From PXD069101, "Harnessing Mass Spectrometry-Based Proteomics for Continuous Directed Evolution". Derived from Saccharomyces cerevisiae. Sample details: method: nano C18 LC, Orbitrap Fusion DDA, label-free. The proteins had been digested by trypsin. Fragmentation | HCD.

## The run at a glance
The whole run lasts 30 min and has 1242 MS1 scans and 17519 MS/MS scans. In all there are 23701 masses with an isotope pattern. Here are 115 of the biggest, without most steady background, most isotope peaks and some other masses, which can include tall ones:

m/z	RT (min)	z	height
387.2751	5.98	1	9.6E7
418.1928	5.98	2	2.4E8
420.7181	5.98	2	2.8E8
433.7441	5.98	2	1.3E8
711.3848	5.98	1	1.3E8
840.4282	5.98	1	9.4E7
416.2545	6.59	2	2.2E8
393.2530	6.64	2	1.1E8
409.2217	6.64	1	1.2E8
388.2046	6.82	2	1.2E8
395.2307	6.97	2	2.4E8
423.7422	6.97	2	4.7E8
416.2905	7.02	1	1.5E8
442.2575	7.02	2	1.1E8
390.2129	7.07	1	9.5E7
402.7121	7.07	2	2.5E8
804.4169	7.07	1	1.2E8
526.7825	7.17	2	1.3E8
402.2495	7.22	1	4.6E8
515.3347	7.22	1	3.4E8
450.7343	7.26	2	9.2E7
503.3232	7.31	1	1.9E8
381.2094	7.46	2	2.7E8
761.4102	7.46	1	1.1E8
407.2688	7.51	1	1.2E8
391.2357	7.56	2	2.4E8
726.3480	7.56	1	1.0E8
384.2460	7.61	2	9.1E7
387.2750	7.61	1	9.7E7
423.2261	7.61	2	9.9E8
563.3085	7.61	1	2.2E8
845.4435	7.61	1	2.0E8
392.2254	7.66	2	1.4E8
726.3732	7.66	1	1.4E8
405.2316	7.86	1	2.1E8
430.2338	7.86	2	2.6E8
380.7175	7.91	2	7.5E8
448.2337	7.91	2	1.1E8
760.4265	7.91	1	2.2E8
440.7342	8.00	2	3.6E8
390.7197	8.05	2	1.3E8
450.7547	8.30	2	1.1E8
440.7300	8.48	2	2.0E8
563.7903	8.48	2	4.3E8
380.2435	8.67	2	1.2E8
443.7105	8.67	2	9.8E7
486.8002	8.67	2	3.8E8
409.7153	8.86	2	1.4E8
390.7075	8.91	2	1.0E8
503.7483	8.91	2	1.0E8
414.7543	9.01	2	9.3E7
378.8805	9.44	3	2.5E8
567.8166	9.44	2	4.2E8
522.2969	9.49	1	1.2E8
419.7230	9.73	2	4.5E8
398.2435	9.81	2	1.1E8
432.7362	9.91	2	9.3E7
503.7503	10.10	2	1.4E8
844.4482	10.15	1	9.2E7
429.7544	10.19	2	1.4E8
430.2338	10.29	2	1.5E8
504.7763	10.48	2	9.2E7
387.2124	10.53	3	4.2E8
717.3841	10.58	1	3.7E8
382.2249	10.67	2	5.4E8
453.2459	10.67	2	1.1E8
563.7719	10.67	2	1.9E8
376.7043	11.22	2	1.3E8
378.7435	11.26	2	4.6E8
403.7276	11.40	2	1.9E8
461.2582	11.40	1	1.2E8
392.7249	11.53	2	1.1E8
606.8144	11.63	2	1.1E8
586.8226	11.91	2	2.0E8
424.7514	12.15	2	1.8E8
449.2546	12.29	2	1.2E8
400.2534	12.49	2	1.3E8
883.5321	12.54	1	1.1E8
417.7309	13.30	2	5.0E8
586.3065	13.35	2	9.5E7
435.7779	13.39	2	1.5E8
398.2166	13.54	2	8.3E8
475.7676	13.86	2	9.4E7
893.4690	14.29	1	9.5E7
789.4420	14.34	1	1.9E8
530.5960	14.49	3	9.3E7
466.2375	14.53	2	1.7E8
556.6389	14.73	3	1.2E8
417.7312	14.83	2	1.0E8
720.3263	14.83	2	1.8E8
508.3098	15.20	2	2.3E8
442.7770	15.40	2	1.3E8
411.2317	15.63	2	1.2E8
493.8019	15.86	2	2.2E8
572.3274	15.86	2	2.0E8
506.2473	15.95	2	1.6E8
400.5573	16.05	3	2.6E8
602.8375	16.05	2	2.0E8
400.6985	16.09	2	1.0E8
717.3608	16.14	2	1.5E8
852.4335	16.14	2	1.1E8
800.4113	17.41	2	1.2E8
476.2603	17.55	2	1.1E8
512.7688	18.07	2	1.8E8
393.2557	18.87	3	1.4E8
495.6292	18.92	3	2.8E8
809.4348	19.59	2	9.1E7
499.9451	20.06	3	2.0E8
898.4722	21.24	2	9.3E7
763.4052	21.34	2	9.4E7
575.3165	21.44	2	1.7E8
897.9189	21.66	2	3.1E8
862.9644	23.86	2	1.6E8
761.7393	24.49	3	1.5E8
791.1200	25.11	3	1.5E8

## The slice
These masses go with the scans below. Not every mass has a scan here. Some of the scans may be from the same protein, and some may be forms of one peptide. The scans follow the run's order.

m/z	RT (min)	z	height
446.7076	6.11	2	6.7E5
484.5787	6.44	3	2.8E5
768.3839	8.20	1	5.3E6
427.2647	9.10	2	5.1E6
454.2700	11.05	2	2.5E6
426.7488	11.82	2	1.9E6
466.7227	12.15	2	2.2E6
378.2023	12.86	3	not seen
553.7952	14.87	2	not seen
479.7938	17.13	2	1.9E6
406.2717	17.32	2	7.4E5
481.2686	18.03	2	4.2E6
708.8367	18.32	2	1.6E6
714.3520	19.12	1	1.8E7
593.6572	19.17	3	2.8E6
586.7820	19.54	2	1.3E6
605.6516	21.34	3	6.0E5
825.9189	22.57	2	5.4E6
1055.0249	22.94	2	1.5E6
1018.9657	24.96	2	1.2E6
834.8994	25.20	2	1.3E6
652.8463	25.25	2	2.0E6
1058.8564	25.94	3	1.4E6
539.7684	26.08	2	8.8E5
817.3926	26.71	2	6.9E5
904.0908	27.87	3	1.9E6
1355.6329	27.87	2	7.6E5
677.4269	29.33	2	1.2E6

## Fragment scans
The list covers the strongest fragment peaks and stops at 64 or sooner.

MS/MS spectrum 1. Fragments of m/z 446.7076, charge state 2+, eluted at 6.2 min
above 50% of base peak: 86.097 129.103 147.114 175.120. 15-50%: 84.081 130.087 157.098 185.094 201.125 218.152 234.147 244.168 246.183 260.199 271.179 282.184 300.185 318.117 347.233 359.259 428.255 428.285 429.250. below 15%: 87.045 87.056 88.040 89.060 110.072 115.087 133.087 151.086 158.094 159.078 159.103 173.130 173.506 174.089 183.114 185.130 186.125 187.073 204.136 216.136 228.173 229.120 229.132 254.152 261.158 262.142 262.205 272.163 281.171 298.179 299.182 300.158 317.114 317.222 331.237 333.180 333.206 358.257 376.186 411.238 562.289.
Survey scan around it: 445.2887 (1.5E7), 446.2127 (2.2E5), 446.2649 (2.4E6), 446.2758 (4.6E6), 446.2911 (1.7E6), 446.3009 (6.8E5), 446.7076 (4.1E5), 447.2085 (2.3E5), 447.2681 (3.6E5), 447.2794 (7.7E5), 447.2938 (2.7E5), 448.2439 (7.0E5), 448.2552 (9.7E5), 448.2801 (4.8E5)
Labelled peaks: y1 147.114, y2 261.158, y3 376.186, y5 562.289, y1-H2O 129.103, y1-NH3 130.087, y4-H2O²⁺ 229.120, a1 87.056, a2 174.089, Imm-K-NH3 84.081, Imm-D 88.040
Proposed peptides:
1. NSESVDNK 0.90

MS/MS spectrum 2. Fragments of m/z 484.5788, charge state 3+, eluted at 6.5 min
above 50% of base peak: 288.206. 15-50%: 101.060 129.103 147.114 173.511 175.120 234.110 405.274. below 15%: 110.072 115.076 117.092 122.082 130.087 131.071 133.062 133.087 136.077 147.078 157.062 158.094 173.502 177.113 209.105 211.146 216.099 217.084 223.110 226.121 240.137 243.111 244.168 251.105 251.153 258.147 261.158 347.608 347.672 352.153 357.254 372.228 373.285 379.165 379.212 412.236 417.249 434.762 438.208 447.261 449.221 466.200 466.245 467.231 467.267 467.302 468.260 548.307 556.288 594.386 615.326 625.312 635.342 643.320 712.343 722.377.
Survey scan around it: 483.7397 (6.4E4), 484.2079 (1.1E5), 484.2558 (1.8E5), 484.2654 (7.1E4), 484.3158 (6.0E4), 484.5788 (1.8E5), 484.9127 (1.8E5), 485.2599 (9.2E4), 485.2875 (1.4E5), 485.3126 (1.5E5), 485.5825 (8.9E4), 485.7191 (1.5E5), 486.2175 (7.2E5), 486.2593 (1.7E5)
Labelled peaks: y1 147.114, y2 261.158, y4 447.261, y5 548.307, y6 635.342, y7 722.377, b4 412.236, b6 556.288, b7 643.320, y1-H2O 129.103, y1-NH3 130.087, b7-H2O 625.312, b8-H2O 712.343, a7 615.326
Proposed peptides:
1. RPASSGSSSSTSVNK 0.90

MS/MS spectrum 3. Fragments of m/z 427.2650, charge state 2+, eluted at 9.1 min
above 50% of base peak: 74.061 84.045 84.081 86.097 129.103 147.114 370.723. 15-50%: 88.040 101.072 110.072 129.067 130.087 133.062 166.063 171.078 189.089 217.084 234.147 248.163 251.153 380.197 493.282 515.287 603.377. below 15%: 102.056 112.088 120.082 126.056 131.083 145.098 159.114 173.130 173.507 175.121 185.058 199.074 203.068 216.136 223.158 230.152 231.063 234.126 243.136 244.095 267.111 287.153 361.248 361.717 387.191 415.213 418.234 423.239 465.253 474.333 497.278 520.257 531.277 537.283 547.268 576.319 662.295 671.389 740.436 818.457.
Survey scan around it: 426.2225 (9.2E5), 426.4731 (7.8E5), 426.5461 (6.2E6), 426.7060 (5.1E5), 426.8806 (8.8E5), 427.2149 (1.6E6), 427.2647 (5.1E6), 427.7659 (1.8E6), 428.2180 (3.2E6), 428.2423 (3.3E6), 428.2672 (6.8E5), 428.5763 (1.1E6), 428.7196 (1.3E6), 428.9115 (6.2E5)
Labelled peaks: y1 147.114, y2 248.163, y3 361.248, y4 474.333, y5 603.377, y6 740.436, y6²⁺ 370.723, b2 251.153, b3 380.197, b4 493.282, y1-H2O 129.103, y1-NH3 130.087, y2-H2O 230.152, y6-H2O²⁺ 361.717, a2 223.158, Imm-T 74.061, Imm-E-H2O 84.045, Imm-K-NH3 84.081, Imm-L/I 86.097, Imm-E 102.056, Imm-H 110.072
Proposed peptides:
1. IHELLTK 0.99

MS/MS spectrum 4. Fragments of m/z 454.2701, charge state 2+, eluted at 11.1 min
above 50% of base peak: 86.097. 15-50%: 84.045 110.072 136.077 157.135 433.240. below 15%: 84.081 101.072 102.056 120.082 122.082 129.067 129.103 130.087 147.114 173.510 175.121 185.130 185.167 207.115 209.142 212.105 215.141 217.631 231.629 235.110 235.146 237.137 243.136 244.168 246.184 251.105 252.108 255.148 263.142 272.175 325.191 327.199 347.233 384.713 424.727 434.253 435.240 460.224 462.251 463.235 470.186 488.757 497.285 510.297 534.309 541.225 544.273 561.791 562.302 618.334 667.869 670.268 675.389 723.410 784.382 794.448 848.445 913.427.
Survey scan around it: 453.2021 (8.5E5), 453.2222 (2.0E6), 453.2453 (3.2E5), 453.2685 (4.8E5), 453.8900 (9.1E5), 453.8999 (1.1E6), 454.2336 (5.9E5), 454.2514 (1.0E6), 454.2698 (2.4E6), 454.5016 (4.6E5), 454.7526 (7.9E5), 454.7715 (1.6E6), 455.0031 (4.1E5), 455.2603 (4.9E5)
Labelled peaks: y1 147.114, y2 246.184, y3 347.233, y4 510.297, y7 723.410, y8 794.448, b2 185.130, y1-H2O 129.103, y1-NH3 130.087, a2 157.135, internal-AG-CO 101.072, internal-AG 129.067, internal-VY-CO 235.146, internal-VY 263.142, Imm-K-NH3 84.081, Imm-L/I 86.097, Imm-Y 136.077
Proposed peptides:
1. IAGGVYTVK 0.99

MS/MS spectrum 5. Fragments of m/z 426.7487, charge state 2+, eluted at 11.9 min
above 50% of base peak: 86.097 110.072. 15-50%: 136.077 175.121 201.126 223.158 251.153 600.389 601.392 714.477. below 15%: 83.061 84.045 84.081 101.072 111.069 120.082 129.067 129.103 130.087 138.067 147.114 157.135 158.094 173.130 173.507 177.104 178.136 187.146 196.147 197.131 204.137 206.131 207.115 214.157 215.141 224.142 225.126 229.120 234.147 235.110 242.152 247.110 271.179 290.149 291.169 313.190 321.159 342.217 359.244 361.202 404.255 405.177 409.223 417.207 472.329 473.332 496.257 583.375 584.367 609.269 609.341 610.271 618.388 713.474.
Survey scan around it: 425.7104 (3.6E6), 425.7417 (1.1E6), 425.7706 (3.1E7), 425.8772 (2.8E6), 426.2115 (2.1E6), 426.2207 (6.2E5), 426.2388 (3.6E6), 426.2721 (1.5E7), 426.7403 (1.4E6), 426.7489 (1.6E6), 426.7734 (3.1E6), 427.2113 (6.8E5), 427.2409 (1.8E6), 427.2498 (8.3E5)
Labelled peaks: y1 147.114, y2 204.137, y3 291.169, y4 404.255, y6 618.388, b2 235.110, y1-H2O 129.103, y1-NH3 130.087, a2 207.115, Imm-K-NH3 84.081, Imm-L/I 86.097, Imm-Y 136.077
Proposed peptides:
1. YATLISGK 0.99

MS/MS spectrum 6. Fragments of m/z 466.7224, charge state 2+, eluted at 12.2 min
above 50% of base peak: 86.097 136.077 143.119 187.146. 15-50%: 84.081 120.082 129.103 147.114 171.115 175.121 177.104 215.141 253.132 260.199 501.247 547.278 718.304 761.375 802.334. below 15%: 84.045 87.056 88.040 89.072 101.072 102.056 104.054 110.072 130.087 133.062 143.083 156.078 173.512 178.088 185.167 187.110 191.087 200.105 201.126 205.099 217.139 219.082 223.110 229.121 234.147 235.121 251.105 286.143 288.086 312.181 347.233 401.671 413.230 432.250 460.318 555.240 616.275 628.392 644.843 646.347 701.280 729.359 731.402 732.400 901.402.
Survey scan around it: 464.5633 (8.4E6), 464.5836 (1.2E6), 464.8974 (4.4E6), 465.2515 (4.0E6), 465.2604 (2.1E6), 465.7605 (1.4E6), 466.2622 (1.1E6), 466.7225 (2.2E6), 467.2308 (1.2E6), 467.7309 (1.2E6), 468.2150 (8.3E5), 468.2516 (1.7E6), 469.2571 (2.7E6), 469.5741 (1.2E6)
Labelled peaks: y1 156.078, y2 253.132, y5 555.240, y6 718.304, b2 215.141, y2-H2O 235.121, y6-NH3 701.280, a2 187.146, Imm-L/I 86.097, Imm-N 87.056, Imm-M 104.054, Imm-H 110.072, Imm-Y 136.077
Proposed peptides:
1. TLYGMNPH 0.50

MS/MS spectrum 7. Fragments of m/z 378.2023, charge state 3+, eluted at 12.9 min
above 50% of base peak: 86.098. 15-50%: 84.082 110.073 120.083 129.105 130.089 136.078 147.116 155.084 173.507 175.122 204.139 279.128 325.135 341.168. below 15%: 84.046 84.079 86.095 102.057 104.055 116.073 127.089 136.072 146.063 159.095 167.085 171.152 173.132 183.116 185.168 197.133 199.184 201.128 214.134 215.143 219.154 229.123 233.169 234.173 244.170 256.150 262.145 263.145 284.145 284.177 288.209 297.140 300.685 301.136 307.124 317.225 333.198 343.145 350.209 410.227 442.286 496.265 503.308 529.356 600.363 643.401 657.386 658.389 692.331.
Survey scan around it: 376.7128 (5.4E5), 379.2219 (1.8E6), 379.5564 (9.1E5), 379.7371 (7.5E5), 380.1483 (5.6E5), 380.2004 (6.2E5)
Labelled peaks: y1 147.116, y2 284.177, y5 692.331, y1-NH3 130.089, a2 171.152, Imm-E-H2O 84.046, Imm-K-NH3 84.082, Imm-L/I 86.098, Imm-M 104.055, Imm-H 110.073, Imm-Y 136.078
Proposed peptides:
1. VVELMNYHK 0.90

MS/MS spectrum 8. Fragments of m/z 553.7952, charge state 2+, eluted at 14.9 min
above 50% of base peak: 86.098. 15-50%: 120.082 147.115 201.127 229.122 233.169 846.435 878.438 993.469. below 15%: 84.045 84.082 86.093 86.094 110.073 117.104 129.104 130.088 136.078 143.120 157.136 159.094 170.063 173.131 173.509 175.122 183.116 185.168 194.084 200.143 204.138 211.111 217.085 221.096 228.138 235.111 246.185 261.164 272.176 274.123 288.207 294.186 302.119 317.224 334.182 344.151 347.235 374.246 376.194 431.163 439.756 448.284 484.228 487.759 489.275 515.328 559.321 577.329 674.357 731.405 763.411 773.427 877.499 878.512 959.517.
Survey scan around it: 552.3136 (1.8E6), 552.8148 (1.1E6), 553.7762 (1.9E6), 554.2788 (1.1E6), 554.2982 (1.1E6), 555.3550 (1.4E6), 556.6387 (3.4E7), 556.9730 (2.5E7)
Labelled peaks: y1 147.115, y2 204.138, y3 317.224, y5 515.328, y7 731.405, y8 846.435, y9 959.517, b2 261.164, b3 376.194, y1-H2O 129.104, y1-NH3 130.088, a2 233.169, internal-LD-CO 201.127, internal-SE 217.085, internal-LD 229.122, Imm-E-H2O 84.045, Imm-K-NH3 84.082, Imm-L/I 86.098, Imm-F 120.082
Proposed peptides:
1. FLDSEPTIGK 0.99

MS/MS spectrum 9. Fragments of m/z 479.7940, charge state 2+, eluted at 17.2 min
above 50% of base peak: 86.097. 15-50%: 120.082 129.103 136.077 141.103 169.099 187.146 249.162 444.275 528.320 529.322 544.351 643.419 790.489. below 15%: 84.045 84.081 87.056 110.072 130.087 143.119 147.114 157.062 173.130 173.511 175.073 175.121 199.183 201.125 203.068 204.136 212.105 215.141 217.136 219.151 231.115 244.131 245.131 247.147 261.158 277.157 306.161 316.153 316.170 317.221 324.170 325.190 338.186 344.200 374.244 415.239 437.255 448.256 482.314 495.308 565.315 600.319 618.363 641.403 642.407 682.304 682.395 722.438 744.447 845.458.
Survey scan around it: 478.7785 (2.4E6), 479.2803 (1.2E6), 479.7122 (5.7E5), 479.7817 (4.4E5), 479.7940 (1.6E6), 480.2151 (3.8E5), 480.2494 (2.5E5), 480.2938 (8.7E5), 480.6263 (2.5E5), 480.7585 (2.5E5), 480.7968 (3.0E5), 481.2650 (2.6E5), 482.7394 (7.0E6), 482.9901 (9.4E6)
Labelled peaks: y1 147.114, y2 261.158, y3 374.244, y5 544.351, y6 643.419, y7 790.489, y8²⁺ 444.275, b2 169.099, b3 316.170, b4 415.239, y1-H2O 129.103, y1-NH3 130.087, y2-NH3 244.131, a2 141.103, internal-PFV 344.200, Imm-K-NH3 84.081, Imm-L/I 86.097, Imm-N 87.056, Imm-F 120.082
Proposed peptides:
1. APFVVALNK 0.99
Another precursor seems to contribute: SDLLPNIGK/2 at m/z 478.78, with b2 203.068, y2 204.136, b3 316.153, y3 317.221, y5 528.320, y6 641.403

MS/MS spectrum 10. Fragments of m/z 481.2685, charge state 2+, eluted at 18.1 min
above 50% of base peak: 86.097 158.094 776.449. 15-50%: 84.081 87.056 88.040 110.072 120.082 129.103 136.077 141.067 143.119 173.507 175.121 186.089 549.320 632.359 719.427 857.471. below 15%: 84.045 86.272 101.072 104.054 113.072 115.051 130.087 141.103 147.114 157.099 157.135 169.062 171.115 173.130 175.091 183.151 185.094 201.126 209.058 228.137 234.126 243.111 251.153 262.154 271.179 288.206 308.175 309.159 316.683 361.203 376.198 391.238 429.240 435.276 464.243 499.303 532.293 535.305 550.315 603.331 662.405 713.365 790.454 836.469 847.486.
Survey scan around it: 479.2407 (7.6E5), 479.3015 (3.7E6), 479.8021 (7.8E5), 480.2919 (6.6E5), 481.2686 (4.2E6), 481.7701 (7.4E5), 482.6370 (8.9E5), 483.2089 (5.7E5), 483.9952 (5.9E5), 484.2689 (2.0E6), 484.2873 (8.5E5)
Labelled peaks: y1 175.121, y2 288.206, y3 435.276, y4 549.320, y5 662.405, y6 719.427, y7 776.449, y8 847.486, b2 186.089, b3 243.111, y2-NH3 271.179, y4-NH3 532.293, b2-NH3 169.062, a1 87.056, a2 158.094, internal-GG 115.051, internal-GL-CO 143.119, internal-GL 171.115, internal-LN 228.137, Imm-L/I 86.097, Imm-F 120.082
Proposed peptides:
1. NAGGLNFLR 0.99

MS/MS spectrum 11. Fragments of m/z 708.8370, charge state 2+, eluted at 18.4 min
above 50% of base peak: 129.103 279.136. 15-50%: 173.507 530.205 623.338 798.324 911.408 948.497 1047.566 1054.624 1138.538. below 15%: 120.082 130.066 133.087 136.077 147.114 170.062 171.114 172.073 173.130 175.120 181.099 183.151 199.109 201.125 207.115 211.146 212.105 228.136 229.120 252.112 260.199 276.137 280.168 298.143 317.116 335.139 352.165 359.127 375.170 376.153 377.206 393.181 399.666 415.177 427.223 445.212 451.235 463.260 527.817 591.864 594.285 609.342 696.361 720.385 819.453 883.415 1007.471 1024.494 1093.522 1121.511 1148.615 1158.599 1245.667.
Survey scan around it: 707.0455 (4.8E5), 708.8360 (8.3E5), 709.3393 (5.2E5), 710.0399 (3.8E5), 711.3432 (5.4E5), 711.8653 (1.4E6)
Labelled peaks: y2 279.136, y3 393.181, b2 252.112, b3 415.177, b4 530.205, b7 798.324, b7²⁺ 399.666, b8 911.408, b9 1024.494, b10 1138.538, y3-H2O 375.170, y3-NH3 376.153, b9-NH3 1007.471, b10-NH3 1121.511, a8 883.415, internal-PNGILN 609.342, Imm-Y 136.077
Proposed peptides:
1. NHYDPNGILNPY 0.99

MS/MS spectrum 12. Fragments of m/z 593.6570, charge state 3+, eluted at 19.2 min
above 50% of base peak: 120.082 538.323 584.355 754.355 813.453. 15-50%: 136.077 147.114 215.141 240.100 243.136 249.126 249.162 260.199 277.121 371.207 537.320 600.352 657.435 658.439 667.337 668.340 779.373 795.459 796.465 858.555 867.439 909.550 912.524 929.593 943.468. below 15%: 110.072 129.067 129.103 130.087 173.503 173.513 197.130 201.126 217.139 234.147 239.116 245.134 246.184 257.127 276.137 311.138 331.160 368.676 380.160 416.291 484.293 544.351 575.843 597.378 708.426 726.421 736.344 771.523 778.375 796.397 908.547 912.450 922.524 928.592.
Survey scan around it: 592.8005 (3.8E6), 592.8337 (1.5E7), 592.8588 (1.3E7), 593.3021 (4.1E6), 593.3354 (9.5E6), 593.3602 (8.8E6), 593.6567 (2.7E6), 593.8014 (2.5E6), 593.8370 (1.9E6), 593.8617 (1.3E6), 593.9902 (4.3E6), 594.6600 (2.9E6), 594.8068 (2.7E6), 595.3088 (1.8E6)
Labelled peaks: y1 147.114, y2 234.147, y3 371.207, y4 484.293, y5 597.378, y6 726.421, y7 813.453, y8 912.524, b8 754.355, b9 867.439, y1-H2O 129.103, y1-NH3 130.087, b8-H2O 736.344, b8-H2O²⁺ 368.676, Imm-H 110.072
Proposed peptides:
1. HGINTSSGIVSELIHSK 0.99

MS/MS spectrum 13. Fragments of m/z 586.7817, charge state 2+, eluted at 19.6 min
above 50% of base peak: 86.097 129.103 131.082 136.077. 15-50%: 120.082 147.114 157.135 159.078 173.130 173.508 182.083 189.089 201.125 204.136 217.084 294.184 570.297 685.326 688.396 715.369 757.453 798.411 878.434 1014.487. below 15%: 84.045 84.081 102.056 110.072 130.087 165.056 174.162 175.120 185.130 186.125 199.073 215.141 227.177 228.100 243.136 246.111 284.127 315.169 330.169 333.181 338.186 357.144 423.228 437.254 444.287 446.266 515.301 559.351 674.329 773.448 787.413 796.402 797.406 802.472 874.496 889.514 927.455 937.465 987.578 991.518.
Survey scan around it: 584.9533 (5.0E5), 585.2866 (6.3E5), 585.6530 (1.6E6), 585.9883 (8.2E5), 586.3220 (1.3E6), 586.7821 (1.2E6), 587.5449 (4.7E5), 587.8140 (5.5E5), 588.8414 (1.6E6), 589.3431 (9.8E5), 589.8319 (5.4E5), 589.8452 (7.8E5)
Labelled peaks: y1 147.114, y2 294.184, y3 423.228, y4 570.297, y5 685.326, y6 798.411, y7 927.455, y8 1014.487, b2 159.078, b3 246.111, y1-H2O 129.103, y1-NH3 130.087, b3-H2O 228.100, b4-H2O 357.144, a2 131.082, internal-SEI 330.169, Imm-E-H2O 84.045, Imm-K-NH3 84.081, Imm-L/I 86.097, Imm-E 102.056, Imm-F 120.082
Proposed peptides:
1. SASEIDFEFK 0.99

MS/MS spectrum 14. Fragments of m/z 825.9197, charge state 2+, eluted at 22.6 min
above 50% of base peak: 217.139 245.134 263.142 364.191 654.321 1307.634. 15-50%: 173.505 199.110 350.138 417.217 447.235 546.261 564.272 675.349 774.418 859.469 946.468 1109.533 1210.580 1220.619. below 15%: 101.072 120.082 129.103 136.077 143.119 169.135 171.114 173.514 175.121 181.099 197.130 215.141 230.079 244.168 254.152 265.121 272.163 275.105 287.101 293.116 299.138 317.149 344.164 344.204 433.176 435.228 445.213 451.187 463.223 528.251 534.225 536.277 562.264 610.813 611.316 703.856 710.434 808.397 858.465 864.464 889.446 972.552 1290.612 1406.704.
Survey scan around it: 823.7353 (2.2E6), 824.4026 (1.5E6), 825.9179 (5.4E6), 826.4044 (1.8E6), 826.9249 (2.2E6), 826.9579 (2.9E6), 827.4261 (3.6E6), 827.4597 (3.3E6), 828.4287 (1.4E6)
Labelled peaks: y1 175.121, y4 447.235, y5 562.264, y6 675.349, y7 774.418, y8 889.446, y9 946.468, y10 1109.533, y11 1210.580, y12 1307.634, y12²⁺ 654.321, y13 1406.704, y13²⁺ 703.856, b2 245.134, b3 344.204, y10-H2O²⁺ 546.261, y12-NH3 1290.612, a2 217.139, internal-VP-CO 169.135, internal-PT-CO 171.114, internal-PT-H2O 181.099, internal-VP 197.130, internal-PT 199.110, internal-TY 265.121, internal-PTYGD 534.225, Imm-Y 136.077
Proposed peptides:
1. MIVPTYGDVLDASNR 0.99

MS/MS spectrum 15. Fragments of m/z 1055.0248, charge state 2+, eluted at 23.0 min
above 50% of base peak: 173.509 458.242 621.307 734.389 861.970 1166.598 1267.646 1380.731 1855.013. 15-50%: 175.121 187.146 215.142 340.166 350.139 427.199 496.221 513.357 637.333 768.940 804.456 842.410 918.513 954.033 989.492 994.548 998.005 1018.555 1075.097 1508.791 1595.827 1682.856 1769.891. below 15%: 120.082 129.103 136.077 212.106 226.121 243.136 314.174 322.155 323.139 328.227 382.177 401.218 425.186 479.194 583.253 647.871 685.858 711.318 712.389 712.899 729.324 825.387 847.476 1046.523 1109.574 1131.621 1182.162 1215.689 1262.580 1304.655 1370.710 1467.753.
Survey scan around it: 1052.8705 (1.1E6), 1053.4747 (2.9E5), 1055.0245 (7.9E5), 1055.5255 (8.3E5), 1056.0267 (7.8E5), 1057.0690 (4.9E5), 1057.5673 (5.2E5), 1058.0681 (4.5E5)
Labelled peaks: y1 175.121, y3 401.218, y4 458.242, y5 621.307, y6 734.389, y7 847.476, y8 994.548, y9 1109.574, y10 1166.598, y11 1267.646, y12 1380.731, y13 1508.791, y14 1595.827, y15 1682.856, y16 1769.891, y18²⁺ 998.005, b2 212.106, b3 340.166, b4 427.199, b7 729.324, b8 842.410, b12 1262.580, y18-NH3²⁺ 989.492, b3-H2O 322.155, b3-NH3 323.139, b5-H2O 496.221, b6-H2O 583.253, b7-H2O 711.318, b8-NH3 825.387, precursor-NH3²⁺ 1046.523, internal-LT-CO 187.146, internal-LT 215.142, internal-PQ 226.121, Imm-F 120.082, Imm-Y 136.077
Proposed peptides:
1. NPQSSSQLTGDFIIYGPER 0.99

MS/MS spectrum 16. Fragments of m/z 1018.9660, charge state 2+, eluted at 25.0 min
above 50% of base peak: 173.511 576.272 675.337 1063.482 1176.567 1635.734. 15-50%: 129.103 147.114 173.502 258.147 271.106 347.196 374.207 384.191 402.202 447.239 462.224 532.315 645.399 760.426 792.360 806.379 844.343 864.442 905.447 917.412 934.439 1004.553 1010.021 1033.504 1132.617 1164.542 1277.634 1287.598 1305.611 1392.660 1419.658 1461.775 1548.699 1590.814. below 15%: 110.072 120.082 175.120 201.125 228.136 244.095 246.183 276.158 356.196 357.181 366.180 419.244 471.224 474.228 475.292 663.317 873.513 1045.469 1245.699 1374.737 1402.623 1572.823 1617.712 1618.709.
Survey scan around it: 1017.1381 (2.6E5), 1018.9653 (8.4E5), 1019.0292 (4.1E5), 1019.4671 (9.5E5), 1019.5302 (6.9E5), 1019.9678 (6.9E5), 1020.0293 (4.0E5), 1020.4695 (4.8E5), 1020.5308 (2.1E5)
Labelled peaks: y1 147.114, y2 276.158, y3 347.196, y4 462.224, y5 576.272, y6 675.337, y7 806.379, y8 934.439, y9 1063.482, y10 1176.567, y11 1305.611, y12 1419.658, y13 1548.699, y14 1635.734, b5 402.202, y1-H2O 129.103, y2-H2O 258.147, y8-NH3 917.412, y9-H2O 1045.469, y11-H2O 1287.598, y12-NH3 1402.623, y14-H2O 1617.712, y14-NH3 1618.709, b4-H2O 271.106, b5-H2O 384.191, b6-H2O 471.224, b9-NH3 844.343, a5 374.207, internal-LS 201.125, internal-EN 244.095, internal-NEI 357.181
Proposed peptides:
1. GSSGLSENEIEQMVNDAEK 0.99

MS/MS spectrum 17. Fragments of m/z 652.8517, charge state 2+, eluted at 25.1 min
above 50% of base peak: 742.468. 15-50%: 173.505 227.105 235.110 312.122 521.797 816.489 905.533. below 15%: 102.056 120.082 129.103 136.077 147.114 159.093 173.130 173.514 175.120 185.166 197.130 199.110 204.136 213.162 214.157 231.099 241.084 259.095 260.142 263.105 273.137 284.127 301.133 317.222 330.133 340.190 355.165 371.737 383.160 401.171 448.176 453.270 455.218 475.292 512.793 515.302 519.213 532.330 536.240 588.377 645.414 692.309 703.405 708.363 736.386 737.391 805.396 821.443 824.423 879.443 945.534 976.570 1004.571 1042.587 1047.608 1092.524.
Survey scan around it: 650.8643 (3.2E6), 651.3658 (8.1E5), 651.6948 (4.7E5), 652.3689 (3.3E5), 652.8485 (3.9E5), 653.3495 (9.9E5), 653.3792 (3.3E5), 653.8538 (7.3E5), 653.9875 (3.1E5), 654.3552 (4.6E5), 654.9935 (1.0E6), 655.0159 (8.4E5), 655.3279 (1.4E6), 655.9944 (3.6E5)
Labelled peaks: y1 147.114, y9 1004.571, b2 301.133, y1-H2O 129.103, a2 273.137, Imm-E 102.056, Imm-W 159.093
Proposed peptides:
1. NWSNLTEILSK 0.45

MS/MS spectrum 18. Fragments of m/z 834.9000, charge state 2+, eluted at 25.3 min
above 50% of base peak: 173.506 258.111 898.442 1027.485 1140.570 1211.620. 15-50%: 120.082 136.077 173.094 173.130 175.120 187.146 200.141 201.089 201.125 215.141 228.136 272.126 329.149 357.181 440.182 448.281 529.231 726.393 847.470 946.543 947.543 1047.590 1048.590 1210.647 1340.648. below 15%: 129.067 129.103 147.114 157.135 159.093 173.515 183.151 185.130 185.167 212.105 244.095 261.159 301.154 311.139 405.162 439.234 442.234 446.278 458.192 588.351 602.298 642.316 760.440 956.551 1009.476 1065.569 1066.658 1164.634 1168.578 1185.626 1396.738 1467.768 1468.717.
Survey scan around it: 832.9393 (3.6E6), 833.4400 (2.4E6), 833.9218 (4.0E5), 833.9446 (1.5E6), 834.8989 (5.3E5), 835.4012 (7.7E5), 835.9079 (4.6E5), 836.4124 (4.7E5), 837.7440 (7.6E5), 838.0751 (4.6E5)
Labelled peaks: y1 147.114, y4 448.281, y6 726.393, y8 898.442, y9 1027.485, y10 1140.570, y12 1340.648, y14 1468.717, b2 201.089, b3 258.111, b4 329.149, b5 458.192, b6 529.231, b7 642.316, y1-H2O 129.103, y9-H2O 1009.476, b4-H2O 311.139, b5-H2O 440.182, a2 173.094, a4 301.154, internal-GA 129.067, internal-AI-CO 157.135, internal-AI 185.130, internal-TL-CO 187.146, internal-TL 215.141, internal-AEA 272.126, Imm-F 120.082
Proposed peptides:
1. AEGAEAIEGDFMSTLK 0.99

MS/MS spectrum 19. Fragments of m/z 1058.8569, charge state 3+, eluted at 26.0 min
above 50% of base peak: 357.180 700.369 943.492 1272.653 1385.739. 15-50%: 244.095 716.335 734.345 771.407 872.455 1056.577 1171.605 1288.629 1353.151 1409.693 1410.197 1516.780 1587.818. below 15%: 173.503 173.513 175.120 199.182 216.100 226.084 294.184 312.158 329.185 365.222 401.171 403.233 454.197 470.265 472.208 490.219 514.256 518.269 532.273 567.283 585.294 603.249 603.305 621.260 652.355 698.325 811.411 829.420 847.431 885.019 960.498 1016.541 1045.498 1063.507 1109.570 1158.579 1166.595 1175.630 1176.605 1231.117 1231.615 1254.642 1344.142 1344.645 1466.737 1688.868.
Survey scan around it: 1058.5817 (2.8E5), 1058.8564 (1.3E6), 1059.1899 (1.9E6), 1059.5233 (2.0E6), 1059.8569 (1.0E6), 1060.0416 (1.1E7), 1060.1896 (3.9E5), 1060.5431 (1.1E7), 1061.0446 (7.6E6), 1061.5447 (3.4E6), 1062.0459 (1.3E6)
Labelled peaks: y2 294.184, y3 365.222, y6 652.355, y12 1175.630, y19²⁺ 1016.541, y21²⁺ 1109.570, y22²⁺ 1166.595, y23²⁺ 1231.117, y24²⁺ 1288.629, y25²⁺ 1353.151, y26²⁺ 1409.693, b2 244.095, b3 357.180, b4 470.265, y25-H2O²⁺ 1344.142, y25-NH3²⁺ 1344.645, b2-H2O 226.084, a2 216.100, a3 329.185, y23²⁺ isotope 1231.615, y26²⁺ isotope 1410.197
Proposed peptides:
1. NELIEDENGELTEVEREPGANAIGMVAFK 0.90

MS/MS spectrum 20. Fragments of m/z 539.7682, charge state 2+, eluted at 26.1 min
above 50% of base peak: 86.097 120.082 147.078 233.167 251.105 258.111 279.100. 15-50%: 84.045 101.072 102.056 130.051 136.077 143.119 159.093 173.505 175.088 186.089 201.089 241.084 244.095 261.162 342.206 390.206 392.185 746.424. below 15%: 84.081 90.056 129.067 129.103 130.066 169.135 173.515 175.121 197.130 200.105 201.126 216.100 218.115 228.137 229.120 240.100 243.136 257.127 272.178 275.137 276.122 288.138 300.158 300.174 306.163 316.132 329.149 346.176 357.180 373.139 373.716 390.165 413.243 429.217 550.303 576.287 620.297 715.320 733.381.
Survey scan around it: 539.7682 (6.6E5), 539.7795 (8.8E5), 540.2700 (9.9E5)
Labelled peaks: y1 147.078, y2 276.122, y3 390.165, b2 261.162, b3 390.206, b4 576.287, y1-H2O 129.067, y1-NH3 130.051, y2-H2O 258.111, y3-NH3 373.139, a2 233.167, internal-LNE 357.180, internal-LEW 429.217, Imm-E-H2O 84.045, Imm-L/I 86.097, Imm-Q 101.072, Imm-E 102.056, Imm-F 120.082, Imm-W 159.093
Proposed peptides:
1. FLEWLNEQ 0.99

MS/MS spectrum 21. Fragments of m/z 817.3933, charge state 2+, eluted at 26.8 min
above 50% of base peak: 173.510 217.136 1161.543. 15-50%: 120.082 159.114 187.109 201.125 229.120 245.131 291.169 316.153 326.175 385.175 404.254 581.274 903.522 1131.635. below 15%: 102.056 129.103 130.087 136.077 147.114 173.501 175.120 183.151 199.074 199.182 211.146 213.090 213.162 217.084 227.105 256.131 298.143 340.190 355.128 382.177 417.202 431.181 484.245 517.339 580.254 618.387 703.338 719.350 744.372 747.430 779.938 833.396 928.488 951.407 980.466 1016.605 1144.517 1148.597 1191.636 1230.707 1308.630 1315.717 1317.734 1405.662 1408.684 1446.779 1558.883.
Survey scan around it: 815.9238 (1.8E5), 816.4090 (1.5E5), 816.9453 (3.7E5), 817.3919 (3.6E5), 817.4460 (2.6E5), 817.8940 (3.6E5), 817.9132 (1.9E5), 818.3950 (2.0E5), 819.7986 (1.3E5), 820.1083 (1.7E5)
Labelled peaks: y4 580.254, y7 951.407, y9 1161.543, y9²⁺ 581.274, y10 1308.630, y11 1405.662, y11²⁺ 703.338, b2 229.120, b3 326.175, y9-NH3 1144.517, a2 201.125, internal-PLE 340.190, internal-PLENQH 719.350, Imm-E 102.056, Imm-F 120.082, Imm-Y 136.077
Proposed peptides:
1. DLPFPLENQHNFY 0.70

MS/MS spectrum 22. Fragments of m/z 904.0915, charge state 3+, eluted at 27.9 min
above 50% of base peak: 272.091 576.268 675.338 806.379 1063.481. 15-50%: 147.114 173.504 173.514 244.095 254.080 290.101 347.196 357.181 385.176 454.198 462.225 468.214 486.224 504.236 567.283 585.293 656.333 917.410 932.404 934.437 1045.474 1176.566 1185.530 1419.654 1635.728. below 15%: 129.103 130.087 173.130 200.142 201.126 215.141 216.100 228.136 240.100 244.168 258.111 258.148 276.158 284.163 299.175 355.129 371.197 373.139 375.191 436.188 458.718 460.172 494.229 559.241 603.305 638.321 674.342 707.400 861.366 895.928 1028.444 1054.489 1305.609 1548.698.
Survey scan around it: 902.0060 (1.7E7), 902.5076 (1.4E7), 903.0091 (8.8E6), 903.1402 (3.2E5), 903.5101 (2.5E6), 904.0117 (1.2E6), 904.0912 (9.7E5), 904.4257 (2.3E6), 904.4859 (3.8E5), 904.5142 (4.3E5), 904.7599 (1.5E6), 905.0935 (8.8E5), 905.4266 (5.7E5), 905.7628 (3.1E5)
Against scan 16, this peptide measures about 673.34 Da heavier. The peaks in common include scan 16's y7, y8, y9, y10, y11, y12, y13 and y14.
Labelled peaks: y1 147.114, y2 276.158, y3 347.196, y4 462.225, y5 576.268, y6 675.338, y7 806.379, y8 934.437, y9 1063.481, y10 1176.566, y11 1305.609, y12 1419.654, y13 1548.698, y14 1635.728, y20²⁺ 1054.489, b3 290.101, b5 504.236, b6 603.305, b7 674.342, y1-H2O 129.103, y1-NH3 130.087, y2-H2O 258.148, y5-NH3 559.241, y8-NH3 917.410, y8-H2O²⁺ 458.718, y9-H2O 1045.474, b3-H2O 272.091, b4-H2O 385.176, b5-H2O 486.224, b6-H2O 585.293, b7-H2O 656.333, internal-SI-CO 173.130, internal-SI 201.126, internal-IT 215.141, internal-AGS 216.100, internal-VAG 228.136, internal-EQ-H2O 240.100, internal-EN 244.095, internal-EQ 258.111, internal-ENE-H2O 355.129, internal-NEI 357.181, internal-IEQ 371.197, internal-ENE 373.139, internal-SENE 460.172
Proposed peptides:
1. DSSITVAGSSGLSENEIEQMVNDAEK 0.99

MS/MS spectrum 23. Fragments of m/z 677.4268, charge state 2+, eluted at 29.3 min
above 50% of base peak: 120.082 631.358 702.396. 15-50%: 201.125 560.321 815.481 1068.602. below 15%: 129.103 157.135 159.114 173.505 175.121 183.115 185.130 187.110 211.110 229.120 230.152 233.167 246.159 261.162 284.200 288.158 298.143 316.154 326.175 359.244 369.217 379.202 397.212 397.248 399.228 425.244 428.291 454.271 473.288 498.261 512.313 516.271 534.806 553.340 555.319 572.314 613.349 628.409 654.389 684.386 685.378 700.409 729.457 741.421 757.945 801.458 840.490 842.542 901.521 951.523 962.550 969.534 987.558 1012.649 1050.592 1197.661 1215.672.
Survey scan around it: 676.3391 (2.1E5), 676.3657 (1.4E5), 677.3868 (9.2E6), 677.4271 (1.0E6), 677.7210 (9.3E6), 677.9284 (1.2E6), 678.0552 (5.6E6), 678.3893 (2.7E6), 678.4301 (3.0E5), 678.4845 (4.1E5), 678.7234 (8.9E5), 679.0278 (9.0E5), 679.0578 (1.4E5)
Labelled peaks: y4 428.291, y6 628.409, y7 729.457, y8 842.542, y10 1012.649, b2 229.120, b4 399.228, b5 512.313, y1-H2O 129.103, b2-H2O 211.110, a2 201.125
Proposed peptides:
1. LDIGLLTSLPLAK 0.90

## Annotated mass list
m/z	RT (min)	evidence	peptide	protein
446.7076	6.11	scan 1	NSESVDNK	XRN1
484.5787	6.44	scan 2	RPASSGSSSSTSVNK	VIP1
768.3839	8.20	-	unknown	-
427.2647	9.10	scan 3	IHELLTK	FUM1
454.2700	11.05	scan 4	IAGGVYTVK	SSB2 (or a close relative)
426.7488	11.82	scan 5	YATLISGK	SRY1
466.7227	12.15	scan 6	TLYGMNPH (uncertain)	ACC1, if the peptide is right
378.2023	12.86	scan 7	VVELMNYHK	VIP1
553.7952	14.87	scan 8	FLDSEPTIGK	XRN1
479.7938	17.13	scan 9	APFVVALNK	FUN12
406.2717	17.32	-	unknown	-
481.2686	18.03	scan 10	NAGGLNFLR	DLD3
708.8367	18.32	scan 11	NHYDPNGILNPY	DLD3
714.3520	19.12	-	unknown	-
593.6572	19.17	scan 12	HGINTSSGIVSELIHSK	ARI1
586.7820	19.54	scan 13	SASEIDFEFK	ACC1
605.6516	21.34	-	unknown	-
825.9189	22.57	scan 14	MIVPTYGDVLDASNR	SRY1
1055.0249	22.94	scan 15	NPQSSSQLTGDFIIYGPER	EMP24
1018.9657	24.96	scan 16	GSSGLSENEIEQMVNDAEK	SSC1
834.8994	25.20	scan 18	AEGAEAIEGDFMSTLK	FUN12
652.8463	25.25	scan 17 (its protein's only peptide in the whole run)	NWSNLTEILSK (only a guess)	DUG2, if the peptide is right (rests on one peptide)
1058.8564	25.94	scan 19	NELIEDENGELTEVEREPGANAIGMVAFK	ACC1
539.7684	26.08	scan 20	FLEWLNEQ	COX2
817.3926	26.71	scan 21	DLPFPLENQHNFY (uncertain)	DLD3, if the peptide is right
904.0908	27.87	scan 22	DSSITVAGSSGLSENEIEQMVNDAEK	SSC1
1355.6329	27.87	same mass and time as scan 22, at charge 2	DSSITVAGSSGLSENEIEQMVNDAEK	SSC1
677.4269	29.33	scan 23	LDIGLLTSLPLAK	VIP1

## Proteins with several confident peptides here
- Scans 1 and 8: 2 peptides of 5'-3' exoribonuclease 1 (XRN1, P22147). These scans cover residues 960-969 and 1299-1306 of its 1528 residues.
- Scans 2, 7 and 23: 3 peptides of Inositol hexakisphosphate and diphosphoinositol-pentakisphosphate kinase (VIP1, Q06685). These scans cover residues 765-773, 955-967 and 1129-1143 of its 1146 residues.
- Scans 5 and 14: 2 peptides of L-threo-3-hydroxyaspartate ammonia-lyase (SRY1, P36007). These scans cover residues 1-15 and 313-320 of its 326 residues.
- Scans 9 and 18: 2 peptides of Eukaryotic translation initiation factor 5B (FUN12, P39730). These scans cover residues 52-67 and 523-531 of its 1002 residues.
- Scans 10 and 11: 2 peptides of D-2-hydroxyglutarate--pyruvate transhydrogenase DLD3 (DLD3, P39976). These scans cover residues 175-183 and 482-493 of its 496 residues. Scan 21 may belong here too.
- Scans 13 and 19: 2 peptides of Acetyl-CoA carboxylase (ACC1, Q00955). These scans cover residues 428-437 and 1540-1568 of its 2233 residues. Scan 6 may belong here too.
- Scans 16 and 22: 2 peptides of Import motor subunit, mitochondrial (SSC1, P0CS90). These scans cover residues 519-544 of its 654 residues.